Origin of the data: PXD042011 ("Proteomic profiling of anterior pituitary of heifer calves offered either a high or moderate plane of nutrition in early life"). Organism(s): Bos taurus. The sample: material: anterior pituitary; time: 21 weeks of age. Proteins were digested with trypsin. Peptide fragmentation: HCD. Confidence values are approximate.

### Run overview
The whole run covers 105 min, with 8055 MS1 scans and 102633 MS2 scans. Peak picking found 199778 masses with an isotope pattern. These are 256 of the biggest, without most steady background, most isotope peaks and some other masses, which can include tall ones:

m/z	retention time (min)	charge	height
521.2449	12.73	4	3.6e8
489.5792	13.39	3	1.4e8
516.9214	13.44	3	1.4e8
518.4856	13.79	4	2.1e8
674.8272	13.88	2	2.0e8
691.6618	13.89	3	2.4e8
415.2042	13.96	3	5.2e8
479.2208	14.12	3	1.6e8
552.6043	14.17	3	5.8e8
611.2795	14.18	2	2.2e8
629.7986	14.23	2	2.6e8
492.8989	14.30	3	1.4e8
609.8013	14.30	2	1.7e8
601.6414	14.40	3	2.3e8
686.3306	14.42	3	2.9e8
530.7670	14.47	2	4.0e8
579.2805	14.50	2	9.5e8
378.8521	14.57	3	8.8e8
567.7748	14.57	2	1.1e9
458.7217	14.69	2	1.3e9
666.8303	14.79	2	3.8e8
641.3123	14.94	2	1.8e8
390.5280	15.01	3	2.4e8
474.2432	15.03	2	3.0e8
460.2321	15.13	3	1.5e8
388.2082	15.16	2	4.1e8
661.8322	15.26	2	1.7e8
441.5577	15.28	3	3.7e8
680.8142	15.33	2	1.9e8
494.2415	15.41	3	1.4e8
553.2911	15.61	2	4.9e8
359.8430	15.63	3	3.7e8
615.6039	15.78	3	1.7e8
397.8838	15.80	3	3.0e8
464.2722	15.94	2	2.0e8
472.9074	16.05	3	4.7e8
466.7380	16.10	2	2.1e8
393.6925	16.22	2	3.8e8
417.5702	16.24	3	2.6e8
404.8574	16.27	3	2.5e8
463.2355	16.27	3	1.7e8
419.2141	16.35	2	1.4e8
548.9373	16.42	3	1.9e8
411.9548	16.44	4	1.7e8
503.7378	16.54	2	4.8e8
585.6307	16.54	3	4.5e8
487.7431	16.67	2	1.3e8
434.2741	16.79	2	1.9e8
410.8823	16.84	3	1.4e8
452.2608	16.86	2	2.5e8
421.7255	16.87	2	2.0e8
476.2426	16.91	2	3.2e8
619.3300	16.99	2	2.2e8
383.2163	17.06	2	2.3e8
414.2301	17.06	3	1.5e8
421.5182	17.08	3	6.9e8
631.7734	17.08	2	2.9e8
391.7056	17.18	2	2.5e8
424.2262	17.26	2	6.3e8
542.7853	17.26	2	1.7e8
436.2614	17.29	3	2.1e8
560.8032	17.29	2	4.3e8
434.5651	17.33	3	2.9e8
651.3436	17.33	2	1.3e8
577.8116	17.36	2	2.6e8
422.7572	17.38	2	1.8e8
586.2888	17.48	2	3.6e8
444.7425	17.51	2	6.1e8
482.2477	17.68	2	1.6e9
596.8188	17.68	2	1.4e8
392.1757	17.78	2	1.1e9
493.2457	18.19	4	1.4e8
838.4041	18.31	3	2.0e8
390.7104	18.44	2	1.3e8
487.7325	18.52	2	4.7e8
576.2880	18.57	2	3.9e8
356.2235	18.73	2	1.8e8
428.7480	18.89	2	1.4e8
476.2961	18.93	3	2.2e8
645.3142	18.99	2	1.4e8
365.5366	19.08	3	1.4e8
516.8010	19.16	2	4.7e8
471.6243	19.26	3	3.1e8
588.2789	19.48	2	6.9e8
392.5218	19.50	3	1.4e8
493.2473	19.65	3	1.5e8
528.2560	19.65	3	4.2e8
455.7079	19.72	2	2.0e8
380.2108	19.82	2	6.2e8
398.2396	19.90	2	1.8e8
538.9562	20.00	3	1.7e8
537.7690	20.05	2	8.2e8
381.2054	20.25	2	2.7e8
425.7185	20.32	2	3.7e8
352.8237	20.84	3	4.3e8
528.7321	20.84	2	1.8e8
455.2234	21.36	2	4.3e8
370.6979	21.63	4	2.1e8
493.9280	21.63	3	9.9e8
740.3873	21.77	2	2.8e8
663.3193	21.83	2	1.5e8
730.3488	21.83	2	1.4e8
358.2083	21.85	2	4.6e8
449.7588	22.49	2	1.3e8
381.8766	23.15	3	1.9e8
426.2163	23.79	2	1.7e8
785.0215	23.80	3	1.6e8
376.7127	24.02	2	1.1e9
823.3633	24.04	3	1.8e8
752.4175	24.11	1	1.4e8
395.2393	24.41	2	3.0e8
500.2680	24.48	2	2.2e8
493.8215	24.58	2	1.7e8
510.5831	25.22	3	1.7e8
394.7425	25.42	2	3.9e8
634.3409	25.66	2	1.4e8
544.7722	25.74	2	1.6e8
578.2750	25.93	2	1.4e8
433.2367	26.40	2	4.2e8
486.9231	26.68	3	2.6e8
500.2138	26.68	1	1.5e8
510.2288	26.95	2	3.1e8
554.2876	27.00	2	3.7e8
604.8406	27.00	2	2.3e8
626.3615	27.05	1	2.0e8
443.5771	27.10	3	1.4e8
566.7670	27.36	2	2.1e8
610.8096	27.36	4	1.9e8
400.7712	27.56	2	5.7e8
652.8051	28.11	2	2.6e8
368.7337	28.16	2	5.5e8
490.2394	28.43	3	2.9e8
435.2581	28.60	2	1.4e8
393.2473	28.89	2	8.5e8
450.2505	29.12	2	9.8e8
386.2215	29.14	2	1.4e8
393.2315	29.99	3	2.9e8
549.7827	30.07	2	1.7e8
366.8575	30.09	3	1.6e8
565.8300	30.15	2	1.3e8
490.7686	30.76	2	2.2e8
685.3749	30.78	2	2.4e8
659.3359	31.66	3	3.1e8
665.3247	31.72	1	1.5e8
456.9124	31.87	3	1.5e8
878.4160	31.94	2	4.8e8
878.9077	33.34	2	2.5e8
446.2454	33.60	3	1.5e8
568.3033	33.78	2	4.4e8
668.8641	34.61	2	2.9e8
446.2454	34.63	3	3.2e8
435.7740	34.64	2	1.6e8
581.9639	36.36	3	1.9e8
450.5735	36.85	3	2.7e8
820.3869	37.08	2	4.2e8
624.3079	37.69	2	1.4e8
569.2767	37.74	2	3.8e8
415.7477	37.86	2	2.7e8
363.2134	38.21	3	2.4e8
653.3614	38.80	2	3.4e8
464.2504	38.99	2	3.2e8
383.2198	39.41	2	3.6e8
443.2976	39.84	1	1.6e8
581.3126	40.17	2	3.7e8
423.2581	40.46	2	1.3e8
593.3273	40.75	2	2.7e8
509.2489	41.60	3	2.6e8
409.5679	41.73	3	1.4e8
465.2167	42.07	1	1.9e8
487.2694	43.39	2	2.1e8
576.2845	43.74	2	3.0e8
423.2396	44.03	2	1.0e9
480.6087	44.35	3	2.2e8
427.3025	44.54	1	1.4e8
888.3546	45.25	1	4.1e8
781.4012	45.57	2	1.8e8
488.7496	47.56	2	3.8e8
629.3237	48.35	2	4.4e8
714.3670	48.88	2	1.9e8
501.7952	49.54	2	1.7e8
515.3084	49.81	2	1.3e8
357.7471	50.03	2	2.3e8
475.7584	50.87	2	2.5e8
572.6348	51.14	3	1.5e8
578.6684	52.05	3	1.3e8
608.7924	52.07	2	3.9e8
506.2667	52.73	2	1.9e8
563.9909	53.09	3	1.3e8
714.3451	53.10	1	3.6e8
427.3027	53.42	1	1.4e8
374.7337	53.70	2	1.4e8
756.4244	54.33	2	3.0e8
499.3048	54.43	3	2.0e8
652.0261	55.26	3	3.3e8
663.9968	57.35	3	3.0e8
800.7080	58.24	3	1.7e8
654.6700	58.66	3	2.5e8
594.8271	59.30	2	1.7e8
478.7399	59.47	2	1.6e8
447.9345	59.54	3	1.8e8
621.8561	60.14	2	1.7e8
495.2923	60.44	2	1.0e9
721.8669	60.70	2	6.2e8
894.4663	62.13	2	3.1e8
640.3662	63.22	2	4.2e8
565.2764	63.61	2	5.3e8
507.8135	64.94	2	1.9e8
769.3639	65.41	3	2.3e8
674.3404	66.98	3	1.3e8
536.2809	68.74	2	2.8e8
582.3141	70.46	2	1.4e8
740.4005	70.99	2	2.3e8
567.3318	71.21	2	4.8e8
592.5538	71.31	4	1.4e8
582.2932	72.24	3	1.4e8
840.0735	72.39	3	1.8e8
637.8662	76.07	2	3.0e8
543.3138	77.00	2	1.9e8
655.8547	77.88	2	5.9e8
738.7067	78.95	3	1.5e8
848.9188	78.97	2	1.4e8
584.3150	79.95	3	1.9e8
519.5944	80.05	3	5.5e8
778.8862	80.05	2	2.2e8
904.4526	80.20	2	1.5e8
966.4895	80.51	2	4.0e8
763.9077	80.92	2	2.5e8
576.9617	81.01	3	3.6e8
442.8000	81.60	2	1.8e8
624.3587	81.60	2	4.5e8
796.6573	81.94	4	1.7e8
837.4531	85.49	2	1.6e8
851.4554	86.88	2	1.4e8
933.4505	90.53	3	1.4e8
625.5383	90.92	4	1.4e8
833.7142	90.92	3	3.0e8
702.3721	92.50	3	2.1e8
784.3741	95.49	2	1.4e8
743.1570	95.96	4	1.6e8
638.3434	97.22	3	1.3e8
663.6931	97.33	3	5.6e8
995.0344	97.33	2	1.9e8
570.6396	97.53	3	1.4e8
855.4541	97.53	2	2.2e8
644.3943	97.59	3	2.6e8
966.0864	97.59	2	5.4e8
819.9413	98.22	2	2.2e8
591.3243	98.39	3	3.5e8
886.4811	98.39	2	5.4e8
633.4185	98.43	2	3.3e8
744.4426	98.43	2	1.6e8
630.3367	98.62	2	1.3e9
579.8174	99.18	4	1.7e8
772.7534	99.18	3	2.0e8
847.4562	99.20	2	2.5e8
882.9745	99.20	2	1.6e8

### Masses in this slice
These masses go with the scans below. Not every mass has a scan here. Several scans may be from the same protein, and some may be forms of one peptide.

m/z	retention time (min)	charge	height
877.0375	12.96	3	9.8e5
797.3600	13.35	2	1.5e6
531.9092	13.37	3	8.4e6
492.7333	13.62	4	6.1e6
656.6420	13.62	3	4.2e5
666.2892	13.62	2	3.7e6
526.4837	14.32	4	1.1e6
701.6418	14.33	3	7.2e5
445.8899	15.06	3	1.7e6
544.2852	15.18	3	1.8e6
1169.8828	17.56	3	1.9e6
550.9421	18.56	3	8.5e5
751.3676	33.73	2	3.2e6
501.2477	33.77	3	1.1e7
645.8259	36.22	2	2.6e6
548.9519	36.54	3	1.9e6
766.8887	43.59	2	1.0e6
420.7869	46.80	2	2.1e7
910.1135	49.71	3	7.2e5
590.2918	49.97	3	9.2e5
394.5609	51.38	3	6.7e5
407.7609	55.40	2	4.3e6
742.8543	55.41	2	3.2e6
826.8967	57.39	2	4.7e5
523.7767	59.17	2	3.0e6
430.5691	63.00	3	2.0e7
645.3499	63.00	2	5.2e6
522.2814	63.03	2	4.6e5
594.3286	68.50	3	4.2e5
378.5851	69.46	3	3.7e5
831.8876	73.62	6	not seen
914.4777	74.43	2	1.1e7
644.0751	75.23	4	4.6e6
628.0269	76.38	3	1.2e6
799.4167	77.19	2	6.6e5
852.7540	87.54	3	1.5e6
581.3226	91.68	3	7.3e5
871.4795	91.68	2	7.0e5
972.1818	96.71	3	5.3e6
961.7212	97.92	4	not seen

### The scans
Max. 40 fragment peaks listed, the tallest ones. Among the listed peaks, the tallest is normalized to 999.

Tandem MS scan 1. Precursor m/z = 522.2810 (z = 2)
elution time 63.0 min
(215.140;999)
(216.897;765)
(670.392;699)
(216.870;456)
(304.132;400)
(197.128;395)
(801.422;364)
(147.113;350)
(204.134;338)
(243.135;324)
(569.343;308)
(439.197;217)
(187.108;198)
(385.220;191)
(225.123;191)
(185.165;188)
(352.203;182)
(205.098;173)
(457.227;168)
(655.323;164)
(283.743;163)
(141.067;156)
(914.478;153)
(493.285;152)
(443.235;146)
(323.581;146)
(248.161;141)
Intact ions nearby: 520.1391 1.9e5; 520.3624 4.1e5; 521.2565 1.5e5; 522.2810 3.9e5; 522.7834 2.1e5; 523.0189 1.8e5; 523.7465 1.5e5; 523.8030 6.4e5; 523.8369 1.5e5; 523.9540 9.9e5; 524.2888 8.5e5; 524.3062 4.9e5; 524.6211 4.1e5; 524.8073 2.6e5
Ions assigned:
y(1) +K	147.113
y(2) +T	248.161
y(3) +H	385.220
y(5) +AL	569.343
y(6) +T	670.392
y(7) +M	801.422
b(2) +EL	243.135
b(2)-H2O	225.123
a(2)	215.140
int MTA	304.132
Peptide: ELMTALHTK
Probability correct: 0.99
From: Proteasome activator complex subunit 1 (PSME1, Q4U5R3)

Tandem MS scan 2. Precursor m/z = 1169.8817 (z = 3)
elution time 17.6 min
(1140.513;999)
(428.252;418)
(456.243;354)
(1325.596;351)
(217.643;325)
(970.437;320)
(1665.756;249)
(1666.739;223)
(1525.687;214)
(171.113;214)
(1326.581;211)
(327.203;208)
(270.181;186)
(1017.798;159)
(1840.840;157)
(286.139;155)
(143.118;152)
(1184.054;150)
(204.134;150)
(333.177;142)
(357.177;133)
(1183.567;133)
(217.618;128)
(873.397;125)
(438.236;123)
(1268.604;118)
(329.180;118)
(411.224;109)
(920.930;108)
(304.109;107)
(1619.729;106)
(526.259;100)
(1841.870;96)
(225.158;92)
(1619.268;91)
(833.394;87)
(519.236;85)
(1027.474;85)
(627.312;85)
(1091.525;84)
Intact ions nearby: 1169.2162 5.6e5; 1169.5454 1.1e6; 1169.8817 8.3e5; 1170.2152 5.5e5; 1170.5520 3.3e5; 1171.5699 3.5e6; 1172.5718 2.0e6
Ions assigned: nothing assigned
Peptide: unknown

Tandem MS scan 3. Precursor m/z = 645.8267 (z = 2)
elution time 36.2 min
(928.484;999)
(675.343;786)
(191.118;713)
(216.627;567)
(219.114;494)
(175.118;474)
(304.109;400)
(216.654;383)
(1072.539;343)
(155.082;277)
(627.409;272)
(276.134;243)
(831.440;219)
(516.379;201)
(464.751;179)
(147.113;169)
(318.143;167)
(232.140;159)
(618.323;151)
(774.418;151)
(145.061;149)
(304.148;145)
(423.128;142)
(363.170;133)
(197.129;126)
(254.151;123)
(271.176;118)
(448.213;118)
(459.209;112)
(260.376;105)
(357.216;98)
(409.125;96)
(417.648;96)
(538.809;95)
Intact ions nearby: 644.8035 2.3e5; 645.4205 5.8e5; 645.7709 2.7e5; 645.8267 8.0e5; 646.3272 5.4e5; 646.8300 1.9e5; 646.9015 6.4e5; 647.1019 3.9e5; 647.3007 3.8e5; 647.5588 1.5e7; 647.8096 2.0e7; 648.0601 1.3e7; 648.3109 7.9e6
Ions assigned:
y(1) +R	175.118
y(2) +G	232.140
y(4) +SE	448.213
y(6) +GI	618.323
y(7) +G	675.343
y(8) +V	774.418
y(9) +G	831.440
y(10) +P	928.484
y(10)++	464.751
y(12) +GS	1072.539
b(2) +AF	219.114
b(3) +G	276.134
b(4) +S	363.170
a(2)	191.118
int GS	145.061
int PG	155.082
int PGV	254.151
Peptide: AFGSPGVGGISEGR
Probability correct: 0.99
From: protein-ribulosamine 3-kinase (FN3K, A0AAA9TNS6)

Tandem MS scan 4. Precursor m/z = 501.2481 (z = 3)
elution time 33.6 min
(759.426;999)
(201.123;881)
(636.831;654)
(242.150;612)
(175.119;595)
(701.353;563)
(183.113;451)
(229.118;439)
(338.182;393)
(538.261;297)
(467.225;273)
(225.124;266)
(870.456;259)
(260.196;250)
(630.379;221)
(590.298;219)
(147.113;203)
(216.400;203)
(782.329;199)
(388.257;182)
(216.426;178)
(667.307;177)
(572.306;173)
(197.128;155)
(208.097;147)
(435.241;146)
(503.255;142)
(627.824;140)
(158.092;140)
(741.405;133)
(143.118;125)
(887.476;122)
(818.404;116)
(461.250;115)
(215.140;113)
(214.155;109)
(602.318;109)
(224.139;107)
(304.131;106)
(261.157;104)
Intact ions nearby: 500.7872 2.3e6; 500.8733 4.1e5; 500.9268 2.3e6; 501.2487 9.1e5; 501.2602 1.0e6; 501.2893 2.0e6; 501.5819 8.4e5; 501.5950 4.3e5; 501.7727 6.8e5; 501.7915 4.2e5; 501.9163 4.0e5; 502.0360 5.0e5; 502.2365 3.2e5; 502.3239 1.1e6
Ions assigned:
y(1) +R	175.119
y(2) +Y	338.182
y(3) +E	467.225
y(4) +A	538.261
y(5) +E	667.307
y(6) +D	782.329
b(2) +QL	242.150
y(1)-NH3	158.092
b(2)-H2O	224.139
b(2)-NH3	225.124
b(4)-NH3	461.250
b(5)-NH3	590.298
b(7)-NH3	818.404
a(2)	214.155
Peptide: QLVHELDEAEYR
Probability correct: 0.99
From: Proteasome activator complex subunit 1 (PSME1, Q4U5R3)

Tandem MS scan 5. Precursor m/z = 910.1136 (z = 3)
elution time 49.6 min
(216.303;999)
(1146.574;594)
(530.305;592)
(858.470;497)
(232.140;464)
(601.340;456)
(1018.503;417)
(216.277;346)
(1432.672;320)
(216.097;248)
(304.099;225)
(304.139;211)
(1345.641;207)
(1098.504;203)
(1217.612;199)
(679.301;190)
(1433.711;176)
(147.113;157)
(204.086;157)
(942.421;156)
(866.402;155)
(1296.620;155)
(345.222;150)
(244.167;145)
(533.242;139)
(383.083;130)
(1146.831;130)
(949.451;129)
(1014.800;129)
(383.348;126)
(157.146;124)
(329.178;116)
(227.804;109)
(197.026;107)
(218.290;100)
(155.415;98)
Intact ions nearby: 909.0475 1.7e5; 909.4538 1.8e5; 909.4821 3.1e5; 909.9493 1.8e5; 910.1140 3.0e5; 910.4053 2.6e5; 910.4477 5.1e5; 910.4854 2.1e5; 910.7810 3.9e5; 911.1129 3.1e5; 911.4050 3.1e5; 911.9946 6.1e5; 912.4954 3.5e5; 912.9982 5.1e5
Ions assigned:
y(2) +GR	232.140
y(3) +I	345.222
y(5) +GQ	530.305
y(6) +A	601.340
y(9) +GSL	858.470
y(10) +C[+57.0215]	1018.503
y(12) +GA	1146.574
y(13) +A	1217.612
y(15) +GA	1345.641
y(16) +S	1432.672
b(9)	866.402
b(11) +TM	1098.504
b(13) +VV	1296.620
b(10)-H2O	949.451
int AGS	216.097
int GSLA	329.178
Peptide: GHITAGSNQTMVVSGAAGAC[+57.0215]GSLAGQIGR
Probability correct: 0.90
From: Prostaglandin reductase 2 (PTGR2, Q32L99)

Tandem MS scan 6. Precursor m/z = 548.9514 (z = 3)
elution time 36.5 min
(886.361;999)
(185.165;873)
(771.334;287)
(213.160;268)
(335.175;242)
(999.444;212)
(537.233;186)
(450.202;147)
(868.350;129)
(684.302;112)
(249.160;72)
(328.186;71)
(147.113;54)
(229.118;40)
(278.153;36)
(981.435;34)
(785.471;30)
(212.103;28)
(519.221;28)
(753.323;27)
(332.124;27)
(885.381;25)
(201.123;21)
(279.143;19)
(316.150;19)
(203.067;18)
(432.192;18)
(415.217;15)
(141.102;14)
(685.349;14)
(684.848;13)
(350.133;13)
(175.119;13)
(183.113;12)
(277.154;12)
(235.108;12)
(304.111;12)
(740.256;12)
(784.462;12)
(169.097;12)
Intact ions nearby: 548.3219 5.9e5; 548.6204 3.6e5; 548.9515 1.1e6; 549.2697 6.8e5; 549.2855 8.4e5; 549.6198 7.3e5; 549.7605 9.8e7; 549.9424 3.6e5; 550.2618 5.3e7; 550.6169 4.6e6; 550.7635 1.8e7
Ions assigned:
y(1) +K	147.113
y(12)++	684.848
b(2) +YI	277.154
y(2)-NH3	201.123
a(2)	249.160
y(12)++ isotope	685.349
Peptide: YIPATTEHTVQWAK
Probability correct: 0.60
From: UBA7 protein (UBA7, Q5GF34), if the peptide is right

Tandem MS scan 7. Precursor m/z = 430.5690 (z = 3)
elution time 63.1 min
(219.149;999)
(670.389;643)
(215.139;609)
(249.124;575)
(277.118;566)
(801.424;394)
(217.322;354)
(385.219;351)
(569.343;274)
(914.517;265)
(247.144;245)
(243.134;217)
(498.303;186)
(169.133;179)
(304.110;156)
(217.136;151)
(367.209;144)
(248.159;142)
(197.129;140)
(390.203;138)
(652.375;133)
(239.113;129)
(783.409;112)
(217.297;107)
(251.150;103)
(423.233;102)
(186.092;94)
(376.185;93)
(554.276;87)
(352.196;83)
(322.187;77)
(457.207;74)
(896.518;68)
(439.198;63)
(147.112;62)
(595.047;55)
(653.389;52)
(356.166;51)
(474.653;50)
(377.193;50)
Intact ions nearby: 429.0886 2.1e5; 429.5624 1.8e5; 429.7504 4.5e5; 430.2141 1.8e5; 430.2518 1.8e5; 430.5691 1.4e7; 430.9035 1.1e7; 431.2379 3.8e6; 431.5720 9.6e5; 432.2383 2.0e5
Against scan 1, this peptide measures about 246.14 Da heavier. Shared peaks include scan 1's y(1), y(2), y(3), y(5), y(6) and y(7).
Ions assigned:
y(1) +K	147.112
y(2) +T	248.159
y(3) +H	385.219
y(4) +L	498.303
y(5) +A	569.343
y(6) +T	670.389
y(7) +M	801.424
y(8) +L	914.517
b(2) +VF	247.144
b(3) +E	376.185
y(3)-H2O	367.209
y(6)-H2O	652.375
y(7)-H2O	783.409
y(8)-H2O	896.518
a(2)	219.149
int EL-CO	215.139
int HT	239.113
int EL	243.134
int FE-CO	249.124
int LH	251.150
int FE	277.118
int ALH	322.187
int LHT	352.196
int FEL	390.203
int TALH	423.233
Peptide: VFELMTALHTK
Probability correct: 0.99
From: Proteasome activator complex subunit 1 (PSME1, Q4U5R3)

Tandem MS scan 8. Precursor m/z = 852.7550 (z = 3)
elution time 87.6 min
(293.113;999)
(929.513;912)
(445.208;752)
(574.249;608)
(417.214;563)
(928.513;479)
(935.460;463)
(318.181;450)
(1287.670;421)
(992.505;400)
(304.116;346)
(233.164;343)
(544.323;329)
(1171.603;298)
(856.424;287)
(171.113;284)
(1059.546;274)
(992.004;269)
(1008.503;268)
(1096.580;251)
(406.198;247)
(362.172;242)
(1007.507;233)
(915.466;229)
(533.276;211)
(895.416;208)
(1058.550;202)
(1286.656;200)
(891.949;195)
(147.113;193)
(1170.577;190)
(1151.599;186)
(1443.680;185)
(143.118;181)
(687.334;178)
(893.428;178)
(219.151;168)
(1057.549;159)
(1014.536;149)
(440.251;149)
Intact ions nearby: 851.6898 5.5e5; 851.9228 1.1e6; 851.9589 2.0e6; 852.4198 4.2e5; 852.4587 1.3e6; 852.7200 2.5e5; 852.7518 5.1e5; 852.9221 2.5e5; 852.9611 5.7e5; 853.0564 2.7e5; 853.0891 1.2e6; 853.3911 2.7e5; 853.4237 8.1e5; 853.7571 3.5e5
Ions assigned:
y(1) +K	147.113
y(4) +HFI	544.323
y(8)	915.466
y(9) +V	1014.536
y(10) +H	1151.599
y(15)++	856.424
y(16)++ +A	891.949
y(17)++ +S	935.460
y(18)++ +L	992.004
b(4)	445.208
b(5) +E	574.249
b(6) +L	687.334
a(4)	417.214
int LYE	406.198
y(18)++ isotope	992.505
Peptide: [-17.0265]-QGLYELSAGNFELHVAQGDHFIK
Probability correct: 0.90
From: Thioredoxin domain-containing protein 5 (TXNDC5, A0A3Q1LUG9)

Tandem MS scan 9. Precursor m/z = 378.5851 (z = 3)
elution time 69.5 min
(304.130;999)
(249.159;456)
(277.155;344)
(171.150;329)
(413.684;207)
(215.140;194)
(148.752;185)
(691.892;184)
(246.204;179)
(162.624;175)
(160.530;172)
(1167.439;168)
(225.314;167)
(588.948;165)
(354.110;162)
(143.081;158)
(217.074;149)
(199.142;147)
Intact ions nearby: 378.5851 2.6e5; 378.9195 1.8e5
Ions assigned:
b(2) +AA	143.081
Peptide: AAVVLIGLLHK
Probability correct: 0.60
From: RAP1 GTPase activating protein 2 (RAP1GAP2, A0A3Q1LL96), if the peptide is right

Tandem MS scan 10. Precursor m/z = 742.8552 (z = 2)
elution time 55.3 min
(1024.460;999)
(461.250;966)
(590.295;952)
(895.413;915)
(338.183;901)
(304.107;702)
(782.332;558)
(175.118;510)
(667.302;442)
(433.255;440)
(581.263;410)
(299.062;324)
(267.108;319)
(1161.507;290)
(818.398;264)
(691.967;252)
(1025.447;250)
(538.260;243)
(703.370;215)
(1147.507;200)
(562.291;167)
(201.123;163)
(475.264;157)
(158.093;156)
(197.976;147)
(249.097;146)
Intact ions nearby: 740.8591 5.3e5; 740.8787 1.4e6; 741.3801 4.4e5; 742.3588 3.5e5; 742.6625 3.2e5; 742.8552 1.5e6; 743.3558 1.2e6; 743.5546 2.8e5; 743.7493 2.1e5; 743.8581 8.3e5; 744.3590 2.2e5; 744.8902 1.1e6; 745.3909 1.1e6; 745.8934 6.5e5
Against scan 4, this peptide measures about 17.03 Da lighter. The peaks in common include that scan's y(1), y(2), y(4), y(5) and y(6).
Ions assigned:
y(1) +R	175.118
y(2) +Y	338.183
y(4) +AE	538.260
y(5) +E	667.302
y(6) +D	782.332
y(7) +L	895.413
y(8) +E	1024.460
y(9) +H	1161.507
y(9)++	581.263
b(4)	461.250
b(5) +E	590.295
b(6) +L	703.370
b(7) +D	818.398
b(10) +EAE	1147.507
y(1)-NH3	158.093
a(4)	433.255
int HE-H2O	249.097
int HE	267.108
Peptide: [-17.0265]-QLVHELDEAEYR
Probability correct: 0.99
From: Proteasome activator complex subunit 1 (PSME1, Q4U5R3)

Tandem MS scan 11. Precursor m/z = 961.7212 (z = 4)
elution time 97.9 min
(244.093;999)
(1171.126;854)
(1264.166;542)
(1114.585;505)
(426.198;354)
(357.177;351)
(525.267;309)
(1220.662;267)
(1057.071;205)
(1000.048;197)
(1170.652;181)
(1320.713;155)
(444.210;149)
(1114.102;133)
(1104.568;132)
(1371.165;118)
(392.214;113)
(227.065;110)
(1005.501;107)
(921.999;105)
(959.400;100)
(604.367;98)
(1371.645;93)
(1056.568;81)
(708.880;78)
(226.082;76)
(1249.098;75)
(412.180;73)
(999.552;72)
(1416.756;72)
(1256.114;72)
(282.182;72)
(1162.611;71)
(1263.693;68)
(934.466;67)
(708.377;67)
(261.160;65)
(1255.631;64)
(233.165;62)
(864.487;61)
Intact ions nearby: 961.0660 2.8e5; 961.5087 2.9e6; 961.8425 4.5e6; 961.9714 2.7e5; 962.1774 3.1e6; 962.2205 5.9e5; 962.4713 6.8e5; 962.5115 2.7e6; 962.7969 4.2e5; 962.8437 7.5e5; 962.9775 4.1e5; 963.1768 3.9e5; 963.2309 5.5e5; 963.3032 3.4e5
Ions assigned:
b(8)	934.466
b(9) +A	1005.501
b(10) +V	1104.568
b(19)-H2O++	1057.071
Peptide: VREFSVTDAVPFPISLVWSHDSEDAEGVHEVFSR
Probability correct: 0.60
From: Heat shock protein 105 kDa (HSPH1, Q0IIM3), if the peptide is right
Further peaks fit a co-eluting peptide: DQLSVLDNGVDIVVGTPGRLDDLVSTGK (3+), giving b(2) 244.093, b(3) 357.177, y(4) 392.214, b(4) 444.210, y(6) 604.367

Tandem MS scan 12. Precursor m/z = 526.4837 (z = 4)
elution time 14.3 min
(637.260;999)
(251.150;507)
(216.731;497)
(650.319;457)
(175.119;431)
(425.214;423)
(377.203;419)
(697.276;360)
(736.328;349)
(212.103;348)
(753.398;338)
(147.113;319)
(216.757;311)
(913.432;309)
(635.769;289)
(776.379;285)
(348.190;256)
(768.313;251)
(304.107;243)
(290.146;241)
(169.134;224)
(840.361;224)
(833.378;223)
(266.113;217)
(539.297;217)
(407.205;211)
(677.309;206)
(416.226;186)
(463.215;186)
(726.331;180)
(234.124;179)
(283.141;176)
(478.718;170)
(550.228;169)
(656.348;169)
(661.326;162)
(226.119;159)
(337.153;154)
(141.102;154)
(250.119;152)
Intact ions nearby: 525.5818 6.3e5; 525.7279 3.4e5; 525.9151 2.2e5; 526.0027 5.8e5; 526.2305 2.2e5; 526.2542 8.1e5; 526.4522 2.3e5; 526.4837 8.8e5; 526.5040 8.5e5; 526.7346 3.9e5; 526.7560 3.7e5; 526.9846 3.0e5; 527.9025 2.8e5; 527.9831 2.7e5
Ions assigned:
y(1) +K	147.113
y(4) +C[+57.0215]NE	550.228
y(5) +S	637.260
y(6) +V	736.328
y(7) +P	833.378
b(9)++	478.718
b(12)++ +PC[+57.0215]G	635.769
Peptide: KGEDEDKGPPC[+57.0215]GPVSC[+57.0215]NEK
Probability correct: 0.90
From: a variant or close relative of Proteasome activator complex subunit 1 (PSME1, Q4U5R3)

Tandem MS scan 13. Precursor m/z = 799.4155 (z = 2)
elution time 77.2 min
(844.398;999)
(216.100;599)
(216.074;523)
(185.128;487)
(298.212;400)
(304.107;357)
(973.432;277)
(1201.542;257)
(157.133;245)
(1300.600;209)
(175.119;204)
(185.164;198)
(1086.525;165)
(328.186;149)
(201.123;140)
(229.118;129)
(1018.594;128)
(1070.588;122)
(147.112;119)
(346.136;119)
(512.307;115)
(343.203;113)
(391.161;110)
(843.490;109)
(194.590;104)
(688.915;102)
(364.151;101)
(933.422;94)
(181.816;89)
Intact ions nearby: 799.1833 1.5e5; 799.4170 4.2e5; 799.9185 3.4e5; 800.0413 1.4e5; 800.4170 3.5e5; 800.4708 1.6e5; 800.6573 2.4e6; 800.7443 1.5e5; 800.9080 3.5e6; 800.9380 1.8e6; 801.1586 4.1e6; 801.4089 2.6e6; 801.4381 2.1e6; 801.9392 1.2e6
Ions assigned:
y(1) +R	175.119
y(3) +S[-18.0106]V	343.203
y(8)	844.398
y(9) +E	973.432
y(10) +L	1086.525
y(11) +D	1201.542
y(12) +V	1300.600
b(2) +AI	185.128
b(3) +L	298.212
b(5) +VD	512.307
a(2)	157.133
int DL-CO	201.123
int DL	229.118
int LVD	328.186
Peptide: AILVDLEPGTMDS[-18.0106]VR
Probability correct: 0.60
Alternatives: AILVDLEPGTMD[-18.0106]SVR (0.15); AILVDLEPGT[-18.0106]MDSVR (0.10)
Too few site-determining ions to place the modification firmly.
From: Tubulin beta-5 chain (TUBB5, Q2KJD0) (or a close relative)

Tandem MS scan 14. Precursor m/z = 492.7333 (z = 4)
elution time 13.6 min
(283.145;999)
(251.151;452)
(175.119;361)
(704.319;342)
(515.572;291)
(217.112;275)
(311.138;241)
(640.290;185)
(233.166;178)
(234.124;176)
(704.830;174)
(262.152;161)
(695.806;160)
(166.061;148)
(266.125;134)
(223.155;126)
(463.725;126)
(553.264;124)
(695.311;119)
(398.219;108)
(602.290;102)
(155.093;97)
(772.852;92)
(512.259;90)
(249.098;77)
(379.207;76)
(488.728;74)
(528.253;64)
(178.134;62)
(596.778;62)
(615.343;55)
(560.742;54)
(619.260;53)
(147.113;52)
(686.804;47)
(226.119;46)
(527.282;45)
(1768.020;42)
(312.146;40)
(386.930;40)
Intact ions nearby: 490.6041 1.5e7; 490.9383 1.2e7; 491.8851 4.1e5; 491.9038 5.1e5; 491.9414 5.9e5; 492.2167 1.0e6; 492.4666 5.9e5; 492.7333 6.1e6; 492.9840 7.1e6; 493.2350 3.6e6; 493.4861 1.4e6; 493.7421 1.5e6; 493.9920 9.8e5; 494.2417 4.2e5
Ions assigned:
y(1) +R	175.119
y(4) +HAE	512.259
y(7)++ +ERE	463.725
y(8)++ +E	528.253
y(9)++ +H	596.778
y(10)++ +S	640.290
y(11)++ +Q	704.319
y(12)++ +H	772.852
y(12)+++	515.572
y(12)++++	386.930
y(13)+++ +L	553.264
y(14)+++ +F	602.290
b(2) +YF	311.138
y(5)-H2O++	312.146
y(11)-H2O++	695.311
y(11)-NH3++	695.806
a(2)	283.145
int LH-CO	223.155
int LH	251.151
int HQ	266.125
int LHQ	379.207
int FLH	398.219
Peptide: YFLHQSHEEREHAER
Probability correct: 0.99
From: Ferritin heavy chain (FTH1, O46414)

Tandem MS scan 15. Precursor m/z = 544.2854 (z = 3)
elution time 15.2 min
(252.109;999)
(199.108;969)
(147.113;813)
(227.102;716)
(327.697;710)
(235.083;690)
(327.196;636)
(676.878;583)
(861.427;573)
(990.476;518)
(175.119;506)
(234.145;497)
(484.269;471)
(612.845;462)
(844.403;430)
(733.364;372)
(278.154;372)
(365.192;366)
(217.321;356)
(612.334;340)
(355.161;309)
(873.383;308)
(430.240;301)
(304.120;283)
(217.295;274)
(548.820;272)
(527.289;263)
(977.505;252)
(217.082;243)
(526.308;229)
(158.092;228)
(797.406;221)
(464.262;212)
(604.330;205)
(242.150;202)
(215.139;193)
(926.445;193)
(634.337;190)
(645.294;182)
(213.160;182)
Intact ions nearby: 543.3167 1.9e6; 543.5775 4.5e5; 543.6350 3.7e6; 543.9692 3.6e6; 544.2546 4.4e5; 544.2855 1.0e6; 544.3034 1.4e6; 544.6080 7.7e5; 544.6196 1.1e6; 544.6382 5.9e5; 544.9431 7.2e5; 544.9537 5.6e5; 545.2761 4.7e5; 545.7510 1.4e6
Ions assigned:
y(1) +R	175.119
y(4) +HAT	484.269
y(7) +NAQ	797.406
y(8) +E	926.445
b(2) +NH	252.109
b(3) +I	365.192
b(4) +V	464.262
y(1)-NH3	158.092
b(2)-NH3	235.083
Peptide: NHIVLQENAQHATR
Probability correct: 0.99
From: CWF19-like protein 1 (CWF19L1, E1BG07)

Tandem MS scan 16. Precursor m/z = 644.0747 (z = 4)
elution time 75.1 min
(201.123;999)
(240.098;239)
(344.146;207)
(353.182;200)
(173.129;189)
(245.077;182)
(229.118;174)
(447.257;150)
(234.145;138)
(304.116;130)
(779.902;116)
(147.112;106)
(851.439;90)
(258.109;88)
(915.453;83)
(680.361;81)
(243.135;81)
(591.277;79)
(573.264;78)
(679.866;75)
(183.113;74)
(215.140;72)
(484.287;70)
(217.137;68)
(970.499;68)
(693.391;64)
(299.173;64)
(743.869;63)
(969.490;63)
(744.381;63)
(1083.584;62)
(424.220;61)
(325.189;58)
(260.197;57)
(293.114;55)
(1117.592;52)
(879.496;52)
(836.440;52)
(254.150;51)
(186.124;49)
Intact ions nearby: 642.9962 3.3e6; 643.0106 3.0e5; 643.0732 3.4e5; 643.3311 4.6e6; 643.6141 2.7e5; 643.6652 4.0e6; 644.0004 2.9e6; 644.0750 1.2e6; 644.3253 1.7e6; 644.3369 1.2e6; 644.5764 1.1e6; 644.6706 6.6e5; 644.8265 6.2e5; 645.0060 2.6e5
Against scan 8, this peptide measures about 17.03 Da heavier. The peaks in common include scan 8's y(1) and y(8). Moved by the same mass: scan 8's b(5) to 591.277.
Ions assigned:
y(1) +K	147.112
y(2) +I	260.197
y(8)	915.453
b(3) +QGL	299.173
b(5) +YE	591.277
b(5)-H2O	573.264
Peptide: QGLYELSAGNFELHVAQGDHFIK
Probability correct: 0.60
From: Thioredoxin domain-containing protein 5 (TXNDC5, A0A3Q1LUG9), if the peptide is right

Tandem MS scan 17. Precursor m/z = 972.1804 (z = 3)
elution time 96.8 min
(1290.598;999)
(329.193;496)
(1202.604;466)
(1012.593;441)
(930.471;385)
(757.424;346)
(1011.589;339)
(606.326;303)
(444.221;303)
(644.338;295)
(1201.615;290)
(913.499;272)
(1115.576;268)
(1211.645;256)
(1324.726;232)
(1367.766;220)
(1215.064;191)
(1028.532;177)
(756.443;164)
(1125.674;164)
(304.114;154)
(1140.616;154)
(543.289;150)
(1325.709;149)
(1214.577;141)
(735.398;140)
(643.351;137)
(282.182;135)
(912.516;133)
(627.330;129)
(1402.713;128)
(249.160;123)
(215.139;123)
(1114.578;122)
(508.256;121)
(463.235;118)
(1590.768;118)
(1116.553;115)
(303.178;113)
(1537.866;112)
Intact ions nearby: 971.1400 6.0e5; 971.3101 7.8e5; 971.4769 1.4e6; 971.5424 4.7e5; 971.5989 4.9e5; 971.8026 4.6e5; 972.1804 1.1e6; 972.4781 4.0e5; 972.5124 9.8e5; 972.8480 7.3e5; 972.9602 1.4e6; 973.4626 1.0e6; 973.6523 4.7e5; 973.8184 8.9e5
Ions assigned:
y(3) +GPR	329.193
y(4) +N[+0.9840]	444.221
y(5) +V	543.289
y(6) +T	644.338
y(7) +L	757.424
y(10) +DGV	1028.532
y(11) +S	1115.576
y(12) +S	1202.604
y(14) +SL	1402.713
b(8)	930.471
b(10) +PL	1140.616
b(11) +A	1211.645
b(11)++	606.326
b(12) +I	1324.726
int IT	215.139
int IPA	282.182
Peptide: YRIPADVDPLAITSSLSSDGVLTVN[+0.9840]GPR
Probability correct: 0.99
From: Alpha-crystallin B chain (CRYAB, P02510)

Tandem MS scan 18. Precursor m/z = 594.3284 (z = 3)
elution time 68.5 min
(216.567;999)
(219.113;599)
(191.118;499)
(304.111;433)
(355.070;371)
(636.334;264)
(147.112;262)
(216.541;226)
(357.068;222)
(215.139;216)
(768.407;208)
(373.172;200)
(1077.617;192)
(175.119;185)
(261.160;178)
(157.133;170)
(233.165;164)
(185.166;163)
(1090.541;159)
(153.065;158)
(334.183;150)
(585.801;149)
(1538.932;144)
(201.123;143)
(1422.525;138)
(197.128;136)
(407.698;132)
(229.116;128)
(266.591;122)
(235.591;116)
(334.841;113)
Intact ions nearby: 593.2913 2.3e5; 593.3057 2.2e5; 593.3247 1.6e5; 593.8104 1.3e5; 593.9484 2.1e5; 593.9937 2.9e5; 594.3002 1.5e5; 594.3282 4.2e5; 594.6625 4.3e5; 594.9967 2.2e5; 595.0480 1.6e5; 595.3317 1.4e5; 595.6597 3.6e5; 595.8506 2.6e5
Ions assigned:
y(1) +R	175.119
y(7)	768.407
y(10) +PVL	1077.617
b(2) +AF	219.113
a(2)	191.118
int TGVD	373.172
Peptide: AFLTGVDPVLGHQLSAR
Probability correct: 0.90
From: Integrator complex subunit 5 (INTS5, A1L552)

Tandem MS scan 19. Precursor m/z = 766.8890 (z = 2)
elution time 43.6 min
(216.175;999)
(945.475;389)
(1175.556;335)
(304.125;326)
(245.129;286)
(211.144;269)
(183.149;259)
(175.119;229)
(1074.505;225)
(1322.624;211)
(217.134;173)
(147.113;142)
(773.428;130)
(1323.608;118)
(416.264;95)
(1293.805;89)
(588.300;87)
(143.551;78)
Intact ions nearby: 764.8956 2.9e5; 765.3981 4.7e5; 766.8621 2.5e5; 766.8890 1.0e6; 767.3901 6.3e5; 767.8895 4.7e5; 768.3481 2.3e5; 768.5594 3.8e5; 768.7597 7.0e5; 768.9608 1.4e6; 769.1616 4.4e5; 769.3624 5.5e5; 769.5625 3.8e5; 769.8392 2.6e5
Ions assigned:
y(1) +R	175.119
y(3) +LQ	416.264
y(6) +TQQ	773.428
y(8) +GD	945.475
y(9) +E	1074.505
y(10) +T	1175.556
y(11) +F	1322.624
b(2) +LP	211.144
b(5) +FTE	588.300
a(2)	183.149
int PF-CO	217.134
int PF	245.129
Peptide: LPFTEGDTQQLQR
Probability correct: 0.99
From: RAP1 GTPase activating protein 2 (RAP1GAP2, A0A3Q1LL96)

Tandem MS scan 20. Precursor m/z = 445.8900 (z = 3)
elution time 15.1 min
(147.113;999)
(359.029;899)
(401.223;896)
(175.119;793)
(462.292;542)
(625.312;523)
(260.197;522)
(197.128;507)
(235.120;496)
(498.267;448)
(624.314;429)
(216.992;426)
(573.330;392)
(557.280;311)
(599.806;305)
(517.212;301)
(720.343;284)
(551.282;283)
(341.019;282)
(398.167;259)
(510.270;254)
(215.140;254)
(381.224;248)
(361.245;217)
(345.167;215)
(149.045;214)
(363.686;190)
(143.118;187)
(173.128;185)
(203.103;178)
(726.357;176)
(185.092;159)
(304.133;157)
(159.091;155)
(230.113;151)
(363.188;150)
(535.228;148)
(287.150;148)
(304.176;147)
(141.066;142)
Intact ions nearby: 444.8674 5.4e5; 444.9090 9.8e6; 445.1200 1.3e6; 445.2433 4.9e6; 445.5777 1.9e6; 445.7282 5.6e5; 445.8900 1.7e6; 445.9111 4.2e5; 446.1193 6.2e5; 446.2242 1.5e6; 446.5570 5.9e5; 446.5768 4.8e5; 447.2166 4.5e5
Ions assigned:
y(1) +R	175.119
y(4) +PPE	498.267
y(6)++ +FR	401.223
y(9)++ +QGD	551.282
y(10)++ +P	599.806
b(2) +HP	235.120
b(5) +QGD	535.228
b(3)-H2O	345.167
b(5)-H2O	517.212
int PQGD	398.167
Peptide: HPQGDFRPPER
Probability correct: 0.99
From: RNA binding motif protein 12B (RBM12B, A0ABI0NWG1)

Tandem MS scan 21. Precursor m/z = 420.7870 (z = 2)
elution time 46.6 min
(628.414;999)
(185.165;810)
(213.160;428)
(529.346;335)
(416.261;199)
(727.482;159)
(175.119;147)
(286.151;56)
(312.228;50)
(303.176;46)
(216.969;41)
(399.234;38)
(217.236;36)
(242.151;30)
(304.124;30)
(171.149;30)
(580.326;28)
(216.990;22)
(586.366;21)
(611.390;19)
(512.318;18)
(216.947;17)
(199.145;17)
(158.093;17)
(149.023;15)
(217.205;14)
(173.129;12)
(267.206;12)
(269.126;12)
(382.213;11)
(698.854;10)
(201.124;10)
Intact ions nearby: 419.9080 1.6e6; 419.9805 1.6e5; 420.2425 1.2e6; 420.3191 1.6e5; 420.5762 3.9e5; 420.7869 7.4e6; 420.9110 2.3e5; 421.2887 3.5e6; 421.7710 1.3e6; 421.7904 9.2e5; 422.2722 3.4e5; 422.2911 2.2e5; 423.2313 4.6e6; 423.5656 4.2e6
Ions assigned:
y(1) +R	175.119
y(2) +Q	303.176
y(3) +L	416.261
y(4) +L	529.346
y(5) +V	628.414
y(6) +V	727.482
b(2) +IV	213.160
b(3) +V	312.228
y(1)-NH3	158.093
y(2)-NH3	286.151
y(3)-NH3	399.234
y(4)-NH3	512.318
y(5)-NH3	611.390
a(2)	185.165
int VV-CO	171.149
int VV	199.145
int LQ	242.151
Peptide: IVVLLQR
Probability correct: 0.95
From: Proteasome activator complex subunit 1 (PSME1, Q4U5R3)

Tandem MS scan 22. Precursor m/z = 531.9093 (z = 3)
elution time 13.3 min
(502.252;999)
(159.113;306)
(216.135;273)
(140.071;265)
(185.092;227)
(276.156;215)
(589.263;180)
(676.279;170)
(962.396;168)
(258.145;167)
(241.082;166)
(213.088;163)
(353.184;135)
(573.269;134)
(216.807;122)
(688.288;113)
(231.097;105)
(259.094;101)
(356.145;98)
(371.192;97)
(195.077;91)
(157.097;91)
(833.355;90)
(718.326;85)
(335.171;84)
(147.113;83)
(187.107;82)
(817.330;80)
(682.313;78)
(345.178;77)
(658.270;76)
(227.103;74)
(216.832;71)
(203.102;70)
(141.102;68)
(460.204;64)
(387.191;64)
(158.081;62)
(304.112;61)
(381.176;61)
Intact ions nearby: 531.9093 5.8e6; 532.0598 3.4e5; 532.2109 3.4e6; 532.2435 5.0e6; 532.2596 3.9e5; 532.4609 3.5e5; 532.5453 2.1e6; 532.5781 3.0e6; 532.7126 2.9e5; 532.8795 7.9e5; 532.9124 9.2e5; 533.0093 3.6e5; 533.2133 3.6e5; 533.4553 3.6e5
Ions assigned:
y(1) +K	147.113
y(2) +E	276.156
y(3)++ +E	203.102
y(4) +P	502.252
y(6) +TD	718.326
y(7) +D	833.355
y(8) +E	962.396
y(10)++ +SK	589.263
y(12)++ +SV	682.313
b(2) +ET	231.097
y(2)-H2O	258.145
y(3)-H2O	387.191
b(2)-H2O	213.088
int SV-CO	159.113
int SV	187.107
int SK	216.135
int PE	227.103
int EE-H2O	241.082
int EE	259.094
int SKE	345.178
int PEE	356.145
int SKED	460.204
Peptide: ETSVSKEDTDPEEK
Probability correct: 0.99
From: PC4 and SFRS1-interacting protein (PSIP1, Q8MJG1)

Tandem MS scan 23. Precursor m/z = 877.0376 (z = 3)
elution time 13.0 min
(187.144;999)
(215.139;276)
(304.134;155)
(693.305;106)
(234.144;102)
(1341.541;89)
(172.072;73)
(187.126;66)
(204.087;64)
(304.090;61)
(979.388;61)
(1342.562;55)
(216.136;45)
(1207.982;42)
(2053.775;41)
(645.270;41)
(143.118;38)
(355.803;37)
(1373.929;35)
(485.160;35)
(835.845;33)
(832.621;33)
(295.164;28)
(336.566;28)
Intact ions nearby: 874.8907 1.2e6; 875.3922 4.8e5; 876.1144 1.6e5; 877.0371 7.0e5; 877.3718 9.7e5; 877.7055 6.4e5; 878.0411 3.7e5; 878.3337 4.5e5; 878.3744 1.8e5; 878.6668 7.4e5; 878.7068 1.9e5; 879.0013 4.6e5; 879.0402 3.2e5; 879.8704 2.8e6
Ions assigned:
y(2) +SK	234.144
y(6)	693.305
y(9) +NGD	979.388
y(12) +PQH	1341.541
y(15)++ +SNQ	835.845
y(23)++	1207.982
b(2) +TL	215.139
y(2)-H2O	216.136
a(2)	187.144
int NG	172.072
Peptide: TLNGGSDAQDSNQPQHNGDSNEESK
Probability correct: 0.90
From: PC4 and SFRS1-interacting protein (PSIP1, Q8MJG1)

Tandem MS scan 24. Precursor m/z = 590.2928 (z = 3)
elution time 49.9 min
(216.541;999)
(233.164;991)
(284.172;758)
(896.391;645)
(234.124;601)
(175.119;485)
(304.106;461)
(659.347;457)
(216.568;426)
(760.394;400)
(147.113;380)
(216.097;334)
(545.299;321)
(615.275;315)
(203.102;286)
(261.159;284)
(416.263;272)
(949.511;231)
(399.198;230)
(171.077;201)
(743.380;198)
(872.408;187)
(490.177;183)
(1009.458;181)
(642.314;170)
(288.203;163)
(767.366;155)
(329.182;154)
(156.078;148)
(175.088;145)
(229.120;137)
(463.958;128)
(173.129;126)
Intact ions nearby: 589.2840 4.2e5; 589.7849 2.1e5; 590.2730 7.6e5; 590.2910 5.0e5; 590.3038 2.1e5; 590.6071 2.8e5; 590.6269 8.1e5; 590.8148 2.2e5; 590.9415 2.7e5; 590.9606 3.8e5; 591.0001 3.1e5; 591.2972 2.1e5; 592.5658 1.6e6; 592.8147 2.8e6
Ions assigned:
y(1) +R	175.119
y(2) +I	288.203
y(3) +Q	416.263
y(4) +E	545.299
y(5) +N	659.347
y(6) +T	760.394
b(7)	896.391
y(5)-NH3	642.314
a(2)	234.124
int LTN	329.182
Peptide: NFFRDTDLTNEQIR
Probability correct: 0.99
From: RNA binding motif protein 12B (RBM12B, A0ABI0NWG1)

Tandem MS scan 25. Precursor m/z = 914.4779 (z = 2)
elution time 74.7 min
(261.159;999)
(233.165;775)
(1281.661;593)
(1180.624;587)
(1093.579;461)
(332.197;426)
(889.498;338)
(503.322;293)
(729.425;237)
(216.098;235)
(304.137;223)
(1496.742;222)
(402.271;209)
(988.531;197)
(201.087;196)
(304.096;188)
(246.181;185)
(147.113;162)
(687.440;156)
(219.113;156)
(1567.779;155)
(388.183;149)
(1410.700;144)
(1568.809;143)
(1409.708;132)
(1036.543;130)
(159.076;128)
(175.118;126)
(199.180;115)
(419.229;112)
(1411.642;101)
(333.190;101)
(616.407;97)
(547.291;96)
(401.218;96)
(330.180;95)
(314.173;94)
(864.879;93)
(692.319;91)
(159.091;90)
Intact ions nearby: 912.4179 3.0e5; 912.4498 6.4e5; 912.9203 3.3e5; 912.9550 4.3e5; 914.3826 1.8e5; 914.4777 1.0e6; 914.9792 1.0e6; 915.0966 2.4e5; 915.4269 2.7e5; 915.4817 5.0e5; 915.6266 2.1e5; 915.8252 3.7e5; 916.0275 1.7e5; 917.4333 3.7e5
Ions assigned:
y(1) +K	147.113
y(2) +V	246.181
y(4) +GV	402.271
y(5) +T	503.322
y(6) +L	616.407
y(7) +A	687.440
y(9) +SD	889.498
y(11) +GF	1093.579
y(12) +S	1180.624
y(13) +T	1281.661
y(14) +Q	1409.708
y(15) +S	1496.742
y(16) +A	1567.779
b(2) +IF	261.159
b(3) +A	332.197
b(4) +S	419.229
b(5) +Q	547.291
b(4)-H2O	401.218
a(2)	233.165
int AS	159.076
int SQ	216.098
int FA	219.113
int ASQT	388.183
y(14) isotope	1410.700
Peptide: IFASQTSGFSDALTGVVK
Probability correct: 0.75

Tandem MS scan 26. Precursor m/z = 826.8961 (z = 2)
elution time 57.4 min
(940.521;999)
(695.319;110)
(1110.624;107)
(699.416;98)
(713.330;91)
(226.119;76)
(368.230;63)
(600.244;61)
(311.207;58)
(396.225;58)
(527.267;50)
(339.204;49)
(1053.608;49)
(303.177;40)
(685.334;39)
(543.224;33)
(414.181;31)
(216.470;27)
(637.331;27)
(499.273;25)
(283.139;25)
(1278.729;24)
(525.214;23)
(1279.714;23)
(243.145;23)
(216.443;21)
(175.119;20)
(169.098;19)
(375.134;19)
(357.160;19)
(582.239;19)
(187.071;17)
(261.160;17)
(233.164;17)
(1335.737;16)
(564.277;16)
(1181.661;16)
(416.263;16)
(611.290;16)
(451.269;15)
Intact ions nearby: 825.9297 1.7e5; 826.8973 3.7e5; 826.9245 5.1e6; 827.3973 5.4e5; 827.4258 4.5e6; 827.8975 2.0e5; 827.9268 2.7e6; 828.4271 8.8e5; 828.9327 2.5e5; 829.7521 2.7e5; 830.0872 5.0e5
Ions assigned:
b(2) +IF	261.160
b(2)-H2O	243.145
a(2)	233.164
Peptide: IFASELELDSPSGC[+57.0215]K
Probability correct: 0.50
From: UBA7 protein (UBA7, Q5GF34), if the peptide is right

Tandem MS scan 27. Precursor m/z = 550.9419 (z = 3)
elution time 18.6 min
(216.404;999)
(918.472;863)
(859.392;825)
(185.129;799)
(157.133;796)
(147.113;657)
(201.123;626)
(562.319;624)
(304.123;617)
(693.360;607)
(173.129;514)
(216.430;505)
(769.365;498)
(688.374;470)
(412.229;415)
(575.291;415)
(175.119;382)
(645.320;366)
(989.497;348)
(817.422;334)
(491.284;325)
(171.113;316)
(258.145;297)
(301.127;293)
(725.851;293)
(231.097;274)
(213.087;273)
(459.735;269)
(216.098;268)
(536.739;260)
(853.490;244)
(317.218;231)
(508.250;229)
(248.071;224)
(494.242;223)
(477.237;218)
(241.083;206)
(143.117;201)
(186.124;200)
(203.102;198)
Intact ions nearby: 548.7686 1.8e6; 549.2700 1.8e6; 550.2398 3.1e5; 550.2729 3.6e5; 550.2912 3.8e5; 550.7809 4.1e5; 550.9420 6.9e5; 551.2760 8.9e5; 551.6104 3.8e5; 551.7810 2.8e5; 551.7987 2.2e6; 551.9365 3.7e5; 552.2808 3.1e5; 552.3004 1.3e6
Ions assigned:
y(1) +K	147.113
y(3) +AV	317.218
y(5) +SS	491.284
y(6) +A	562.319
y(7) +M	693.360
y(15)++	725.851
y(16)++ +S	769.365
b(2) +IS	201.123
b(3) +G	258.145
b(9)	859.392
b(11)-NH3++	536.739
a(2)	173.129
Peptide: ISGGRGDSEVMASSAVK
Probability correct: 0.99
From: NAD(P)H-hydrate epimerase (NAXE, Q6QRN6)

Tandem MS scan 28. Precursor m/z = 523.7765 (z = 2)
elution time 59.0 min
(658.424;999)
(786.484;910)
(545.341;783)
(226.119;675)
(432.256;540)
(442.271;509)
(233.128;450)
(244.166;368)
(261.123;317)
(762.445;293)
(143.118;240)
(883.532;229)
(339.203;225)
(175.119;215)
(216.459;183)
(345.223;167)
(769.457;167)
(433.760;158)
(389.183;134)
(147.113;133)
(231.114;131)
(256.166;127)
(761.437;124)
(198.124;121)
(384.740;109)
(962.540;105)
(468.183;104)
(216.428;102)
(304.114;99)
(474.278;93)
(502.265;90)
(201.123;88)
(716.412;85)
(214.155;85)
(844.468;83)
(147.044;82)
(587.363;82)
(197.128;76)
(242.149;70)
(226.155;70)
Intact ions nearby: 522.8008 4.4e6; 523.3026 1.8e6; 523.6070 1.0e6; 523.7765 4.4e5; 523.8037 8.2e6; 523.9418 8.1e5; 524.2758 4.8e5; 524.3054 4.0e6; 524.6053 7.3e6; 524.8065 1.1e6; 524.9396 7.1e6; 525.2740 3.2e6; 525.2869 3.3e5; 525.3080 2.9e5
Ions assigned:
y(1) +R	175.119
y(3) +WL	474.278
y(4) +L	587.363
y(5) +E	716.412
y(6) +Q	844.468
Peptide: AMQELWLR
Probability correct: 0.90
From: Enoyl-CoA delta isomerase 1, mitochondrial (DCI, Q2NL38)
Further peaks fit a co-eluting peptide: YPQLLSGIR (2+), giving b(2) 261.123, y(3) 345.223, b(3) 389.183, y(4) 432.256, b(4) 502.265, y(5) 545.341, y(6) 658.424, y(7) 786.484, y(8) 883.532

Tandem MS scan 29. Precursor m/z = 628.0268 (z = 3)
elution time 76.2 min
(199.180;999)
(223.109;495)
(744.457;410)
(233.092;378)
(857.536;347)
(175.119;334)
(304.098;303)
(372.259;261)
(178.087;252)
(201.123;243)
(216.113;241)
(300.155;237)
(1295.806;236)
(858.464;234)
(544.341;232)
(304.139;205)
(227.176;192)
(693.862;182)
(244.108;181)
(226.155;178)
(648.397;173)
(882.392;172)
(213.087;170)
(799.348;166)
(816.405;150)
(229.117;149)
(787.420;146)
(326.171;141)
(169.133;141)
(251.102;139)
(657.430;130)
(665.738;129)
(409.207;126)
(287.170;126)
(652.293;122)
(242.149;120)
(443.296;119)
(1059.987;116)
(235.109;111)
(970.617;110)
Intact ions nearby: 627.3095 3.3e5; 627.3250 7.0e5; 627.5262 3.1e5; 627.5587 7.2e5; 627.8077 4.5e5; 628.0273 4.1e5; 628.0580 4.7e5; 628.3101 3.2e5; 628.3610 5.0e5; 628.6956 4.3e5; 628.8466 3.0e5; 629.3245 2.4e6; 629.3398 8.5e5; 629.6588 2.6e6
Ions assigned:
y(3) +PKK	372.259
y(4) +A	443.296
y(5) +T	544.341
y(6) +L	657.430
y(7) +S	744.457
y(8) +I	857.536
y(9) +L	970.617
y(12) +PDL	1295.806
y(12)++	648.397
b(9)	799.348
int PDL	326.171
Peptide: GSSGGIQPDLLISLTAPKK
Probability correct: 0.99
From: NAD(P)H-hydrate epimerase (NAXE, Q6QRN6)

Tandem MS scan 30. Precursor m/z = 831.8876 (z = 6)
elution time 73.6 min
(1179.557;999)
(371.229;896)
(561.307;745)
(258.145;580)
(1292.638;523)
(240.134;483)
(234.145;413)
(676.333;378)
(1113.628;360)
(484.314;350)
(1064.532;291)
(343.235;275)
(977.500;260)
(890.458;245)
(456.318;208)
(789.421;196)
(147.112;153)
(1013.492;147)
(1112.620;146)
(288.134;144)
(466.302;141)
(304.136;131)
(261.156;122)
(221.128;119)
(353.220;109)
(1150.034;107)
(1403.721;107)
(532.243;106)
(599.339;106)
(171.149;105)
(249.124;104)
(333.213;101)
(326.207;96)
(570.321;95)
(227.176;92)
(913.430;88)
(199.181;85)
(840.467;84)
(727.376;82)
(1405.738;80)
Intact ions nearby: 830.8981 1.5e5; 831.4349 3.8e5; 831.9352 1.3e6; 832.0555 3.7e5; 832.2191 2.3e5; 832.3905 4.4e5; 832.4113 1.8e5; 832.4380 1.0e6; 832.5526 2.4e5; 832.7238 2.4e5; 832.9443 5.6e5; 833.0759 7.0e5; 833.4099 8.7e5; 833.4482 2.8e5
Ions assigned: nothing assigned
Peptide: unknown
A peptide near this m/z would explain some peaks: GSLLIDSSTIDPMVSK (2+), giving y(1) 147.112, y(2) 234.145, b(3) 258.145, y(3) 333.213, b(4) 371.229, b(5) 484.314, y(5) 561.307, b(6) 599.339, y(6) 676.333, y(7) 789.421, y(9) 977.500, y(10) 1064.532, y(11) 1179.557, y(12) 1292.638

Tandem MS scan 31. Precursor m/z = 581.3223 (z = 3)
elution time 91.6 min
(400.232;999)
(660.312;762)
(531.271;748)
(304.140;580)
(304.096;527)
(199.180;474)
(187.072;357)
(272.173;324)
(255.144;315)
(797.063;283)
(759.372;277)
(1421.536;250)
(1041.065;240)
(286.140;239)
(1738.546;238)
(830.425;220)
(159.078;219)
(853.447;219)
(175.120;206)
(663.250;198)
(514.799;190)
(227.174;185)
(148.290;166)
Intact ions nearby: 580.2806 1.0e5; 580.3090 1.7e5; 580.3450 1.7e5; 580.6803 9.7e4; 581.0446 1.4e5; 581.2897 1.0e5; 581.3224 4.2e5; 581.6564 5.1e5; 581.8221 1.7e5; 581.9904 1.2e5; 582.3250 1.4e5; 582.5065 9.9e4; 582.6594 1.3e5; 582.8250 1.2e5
Ions assigned:
y(1) +R	175.120
y(2) +P	272.173
y(4) +GA	400.232
y(5) +M	531.271
y(6) +E	660.312
y(7) +V	759.372
y(8) +A	830.425
b(2) +LL	227.174
y(2)-NH3	255.144
a(2)	199.180
Peptide: LLTLEQLTAVEMGAPR
Probability correct: 0.99
From: U8 snoRNA-decapping enzyme (NUDT16, A1A4Q9)

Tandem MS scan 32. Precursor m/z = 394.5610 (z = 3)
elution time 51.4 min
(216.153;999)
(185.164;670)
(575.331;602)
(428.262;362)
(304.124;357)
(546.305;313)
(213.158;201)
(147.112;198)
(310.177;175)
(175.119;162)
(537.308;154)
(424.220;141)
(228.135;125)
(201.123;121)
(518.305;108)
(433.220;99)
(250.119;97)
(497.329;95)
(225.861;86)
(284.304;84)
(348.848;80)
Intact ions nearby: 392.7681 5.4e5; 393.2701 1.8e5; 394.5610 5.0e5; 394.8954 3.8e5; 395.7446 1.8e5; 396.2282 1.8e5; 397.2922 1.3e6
Ions assigned:
y(1) +K	147.112
y(2) +Y	310.177
y(3) +N	424.220
y(4) +L	537.308
b(3) +ERF	433.220
b(4) +L	546.305
y(8)-NH3++	518.305
Peptide: ERFLVLNYK
Probability correct: 0.99
From: Prostaglandin reductase 2 (PTGR2, Q32L99)

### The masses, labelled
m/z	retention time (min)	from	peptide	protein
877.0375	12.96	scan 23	TLNGGSDAQDSNQPQHNGDSNEESK	PSIP1
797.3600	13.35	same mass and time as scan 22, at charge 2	ETSVSKEDTDPEEK	PSIP1
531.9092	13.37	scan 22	ETSVSKEDTDPEEK	PSIP1
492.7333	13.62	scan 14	YFLHQSHEEREHAER	FTH1
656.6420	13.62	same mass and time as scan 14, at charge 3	YFLHQSHEEREHAER	FTH1
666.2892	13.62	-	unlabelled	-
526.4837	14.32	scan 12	KGEDEDKGPPC[+57.0215]GPVSC[+57.0215]NEK	a variant or close relative of PSME1
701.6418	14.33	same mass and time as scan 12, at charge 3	KGEDEDKGPPC[+57.0215]GPVSC[+57.0215]NEK	a variant or close relative of PSME1
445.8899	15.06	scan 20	HPQGDFRPPER	RBM12B
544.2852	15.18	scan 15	NHIVLQENAQHATR	CWF19L1
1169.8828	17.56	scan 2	unlabelled	-
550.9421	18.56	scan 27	ISGGRGDSEVMASSAVK	NAXE
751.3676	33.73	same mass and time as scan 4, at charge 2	QLVHELDEAEYR	PSME1
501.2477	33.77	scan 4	QLVHELDEAEYR	PSME1
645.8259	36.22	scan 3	AFGSPGVGGISEGR	FN3K
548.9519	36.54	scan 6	YIPATTEHTVQWAK (uncertain)	UBA7, if the peptide is right
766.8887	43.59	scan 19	LPFTEGDTQQLQR	RAP1GAP2
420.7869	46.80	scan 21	IVVLLQR	PSME1
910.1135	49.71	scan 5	GHITAGSNQTMVVSGAAGAC[+57.0215]GSLAGQIGR	PTGR2
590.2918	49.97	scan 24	NFFRDTDLTNEQIR	RBM12B
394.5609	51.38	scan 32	ERFLVLNYK	PTGR2
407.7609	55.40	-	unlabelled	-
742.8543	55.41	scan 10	[-17.0265]-QLVHELDEAEYR	PSME1
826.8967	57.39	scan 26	IFASELELDSPSGC[+57.0215]K (uncertain)	UBA7, if the peptide is right
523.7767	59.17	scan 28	AMQELWLR	DCI
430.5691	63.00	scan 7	VFELMTALHTK	PSME1
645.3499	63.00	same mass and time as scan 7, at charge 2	VFELMTALHTK	PSME1
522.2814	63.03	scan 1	ELMTALHTK	PSME1
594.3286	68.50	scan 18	AFLTGVDPVLGHQLSAR	INTS5
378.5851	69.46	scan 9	AAVVLIGLLHK (uncertain)	RAP1GAP2, if the peptide is right
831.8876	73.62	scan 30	unlabelled	-
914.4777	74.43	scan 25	IFASQTSGFSDALTGVVK (uncertain)	-
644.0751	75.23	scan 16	QGLYELSAGNFELHVAQGDHFIK (uncertain)	TXNDC5, if the peptide is right
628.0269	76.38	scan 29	GSSGGIQPDLLISLTAPKK	NAXE
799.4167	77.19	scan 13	AILVDLEPGTMDS[-18.0106]VR (site uncertain)	TUBB5 (or a close relative)
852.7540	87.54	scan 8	[-17.0265]-QGLYELSAGNFELHVAQGDHFIK	TXNDC5
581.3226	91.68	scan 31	LLTLEQLTAVEMGAPR	NUDT16
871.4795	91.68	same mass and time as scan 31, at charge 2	LLTLEQLTAVEMGAPR	NUDT16
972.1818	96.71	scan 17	YRIPADVDPLAITSSLSSDGVLTVN[+0.9840]GPR	CRYAB
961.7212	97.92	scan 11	VREFSVTDAVPFPISLVWSHDSEDAEGVHEVFSR (uncertain)	HSPH1, if the peptide is right

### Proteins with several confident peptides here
- Scans 1, 4, 7, 10, 12 and 21: 5 peptides of Proteasome activator complex subunit 1 (PSME1, Q4U5R3) or of its close relatives.
- Scans 5 and 32: 2 peptides of Prostaglandin reductase 2 (PTGR2, Q32L99). These scans cover residues 148-176 and 285-293 of its 351 residues.
- Scans 20 and 24: 2 peptides of RNA binding motif protein 12B (RBM12B, A0ABI0NWG1). These scans cover residues 302-315 and 542-552 of its 984 residues.
- Scans 22 and 23: 2 peptides of PC4 and SFRS1-interacting protein (PSIP1, Q8MJG1). These scans cover residues 114-127 and 477-501 of its 530 residues.
- Scans 27 and 29: 2 peptides of NAD(P)H-hydrate epimerase (NAXE, Q6QRN6). These scans cover residues 42-58 and 228-246 of its 288 residues.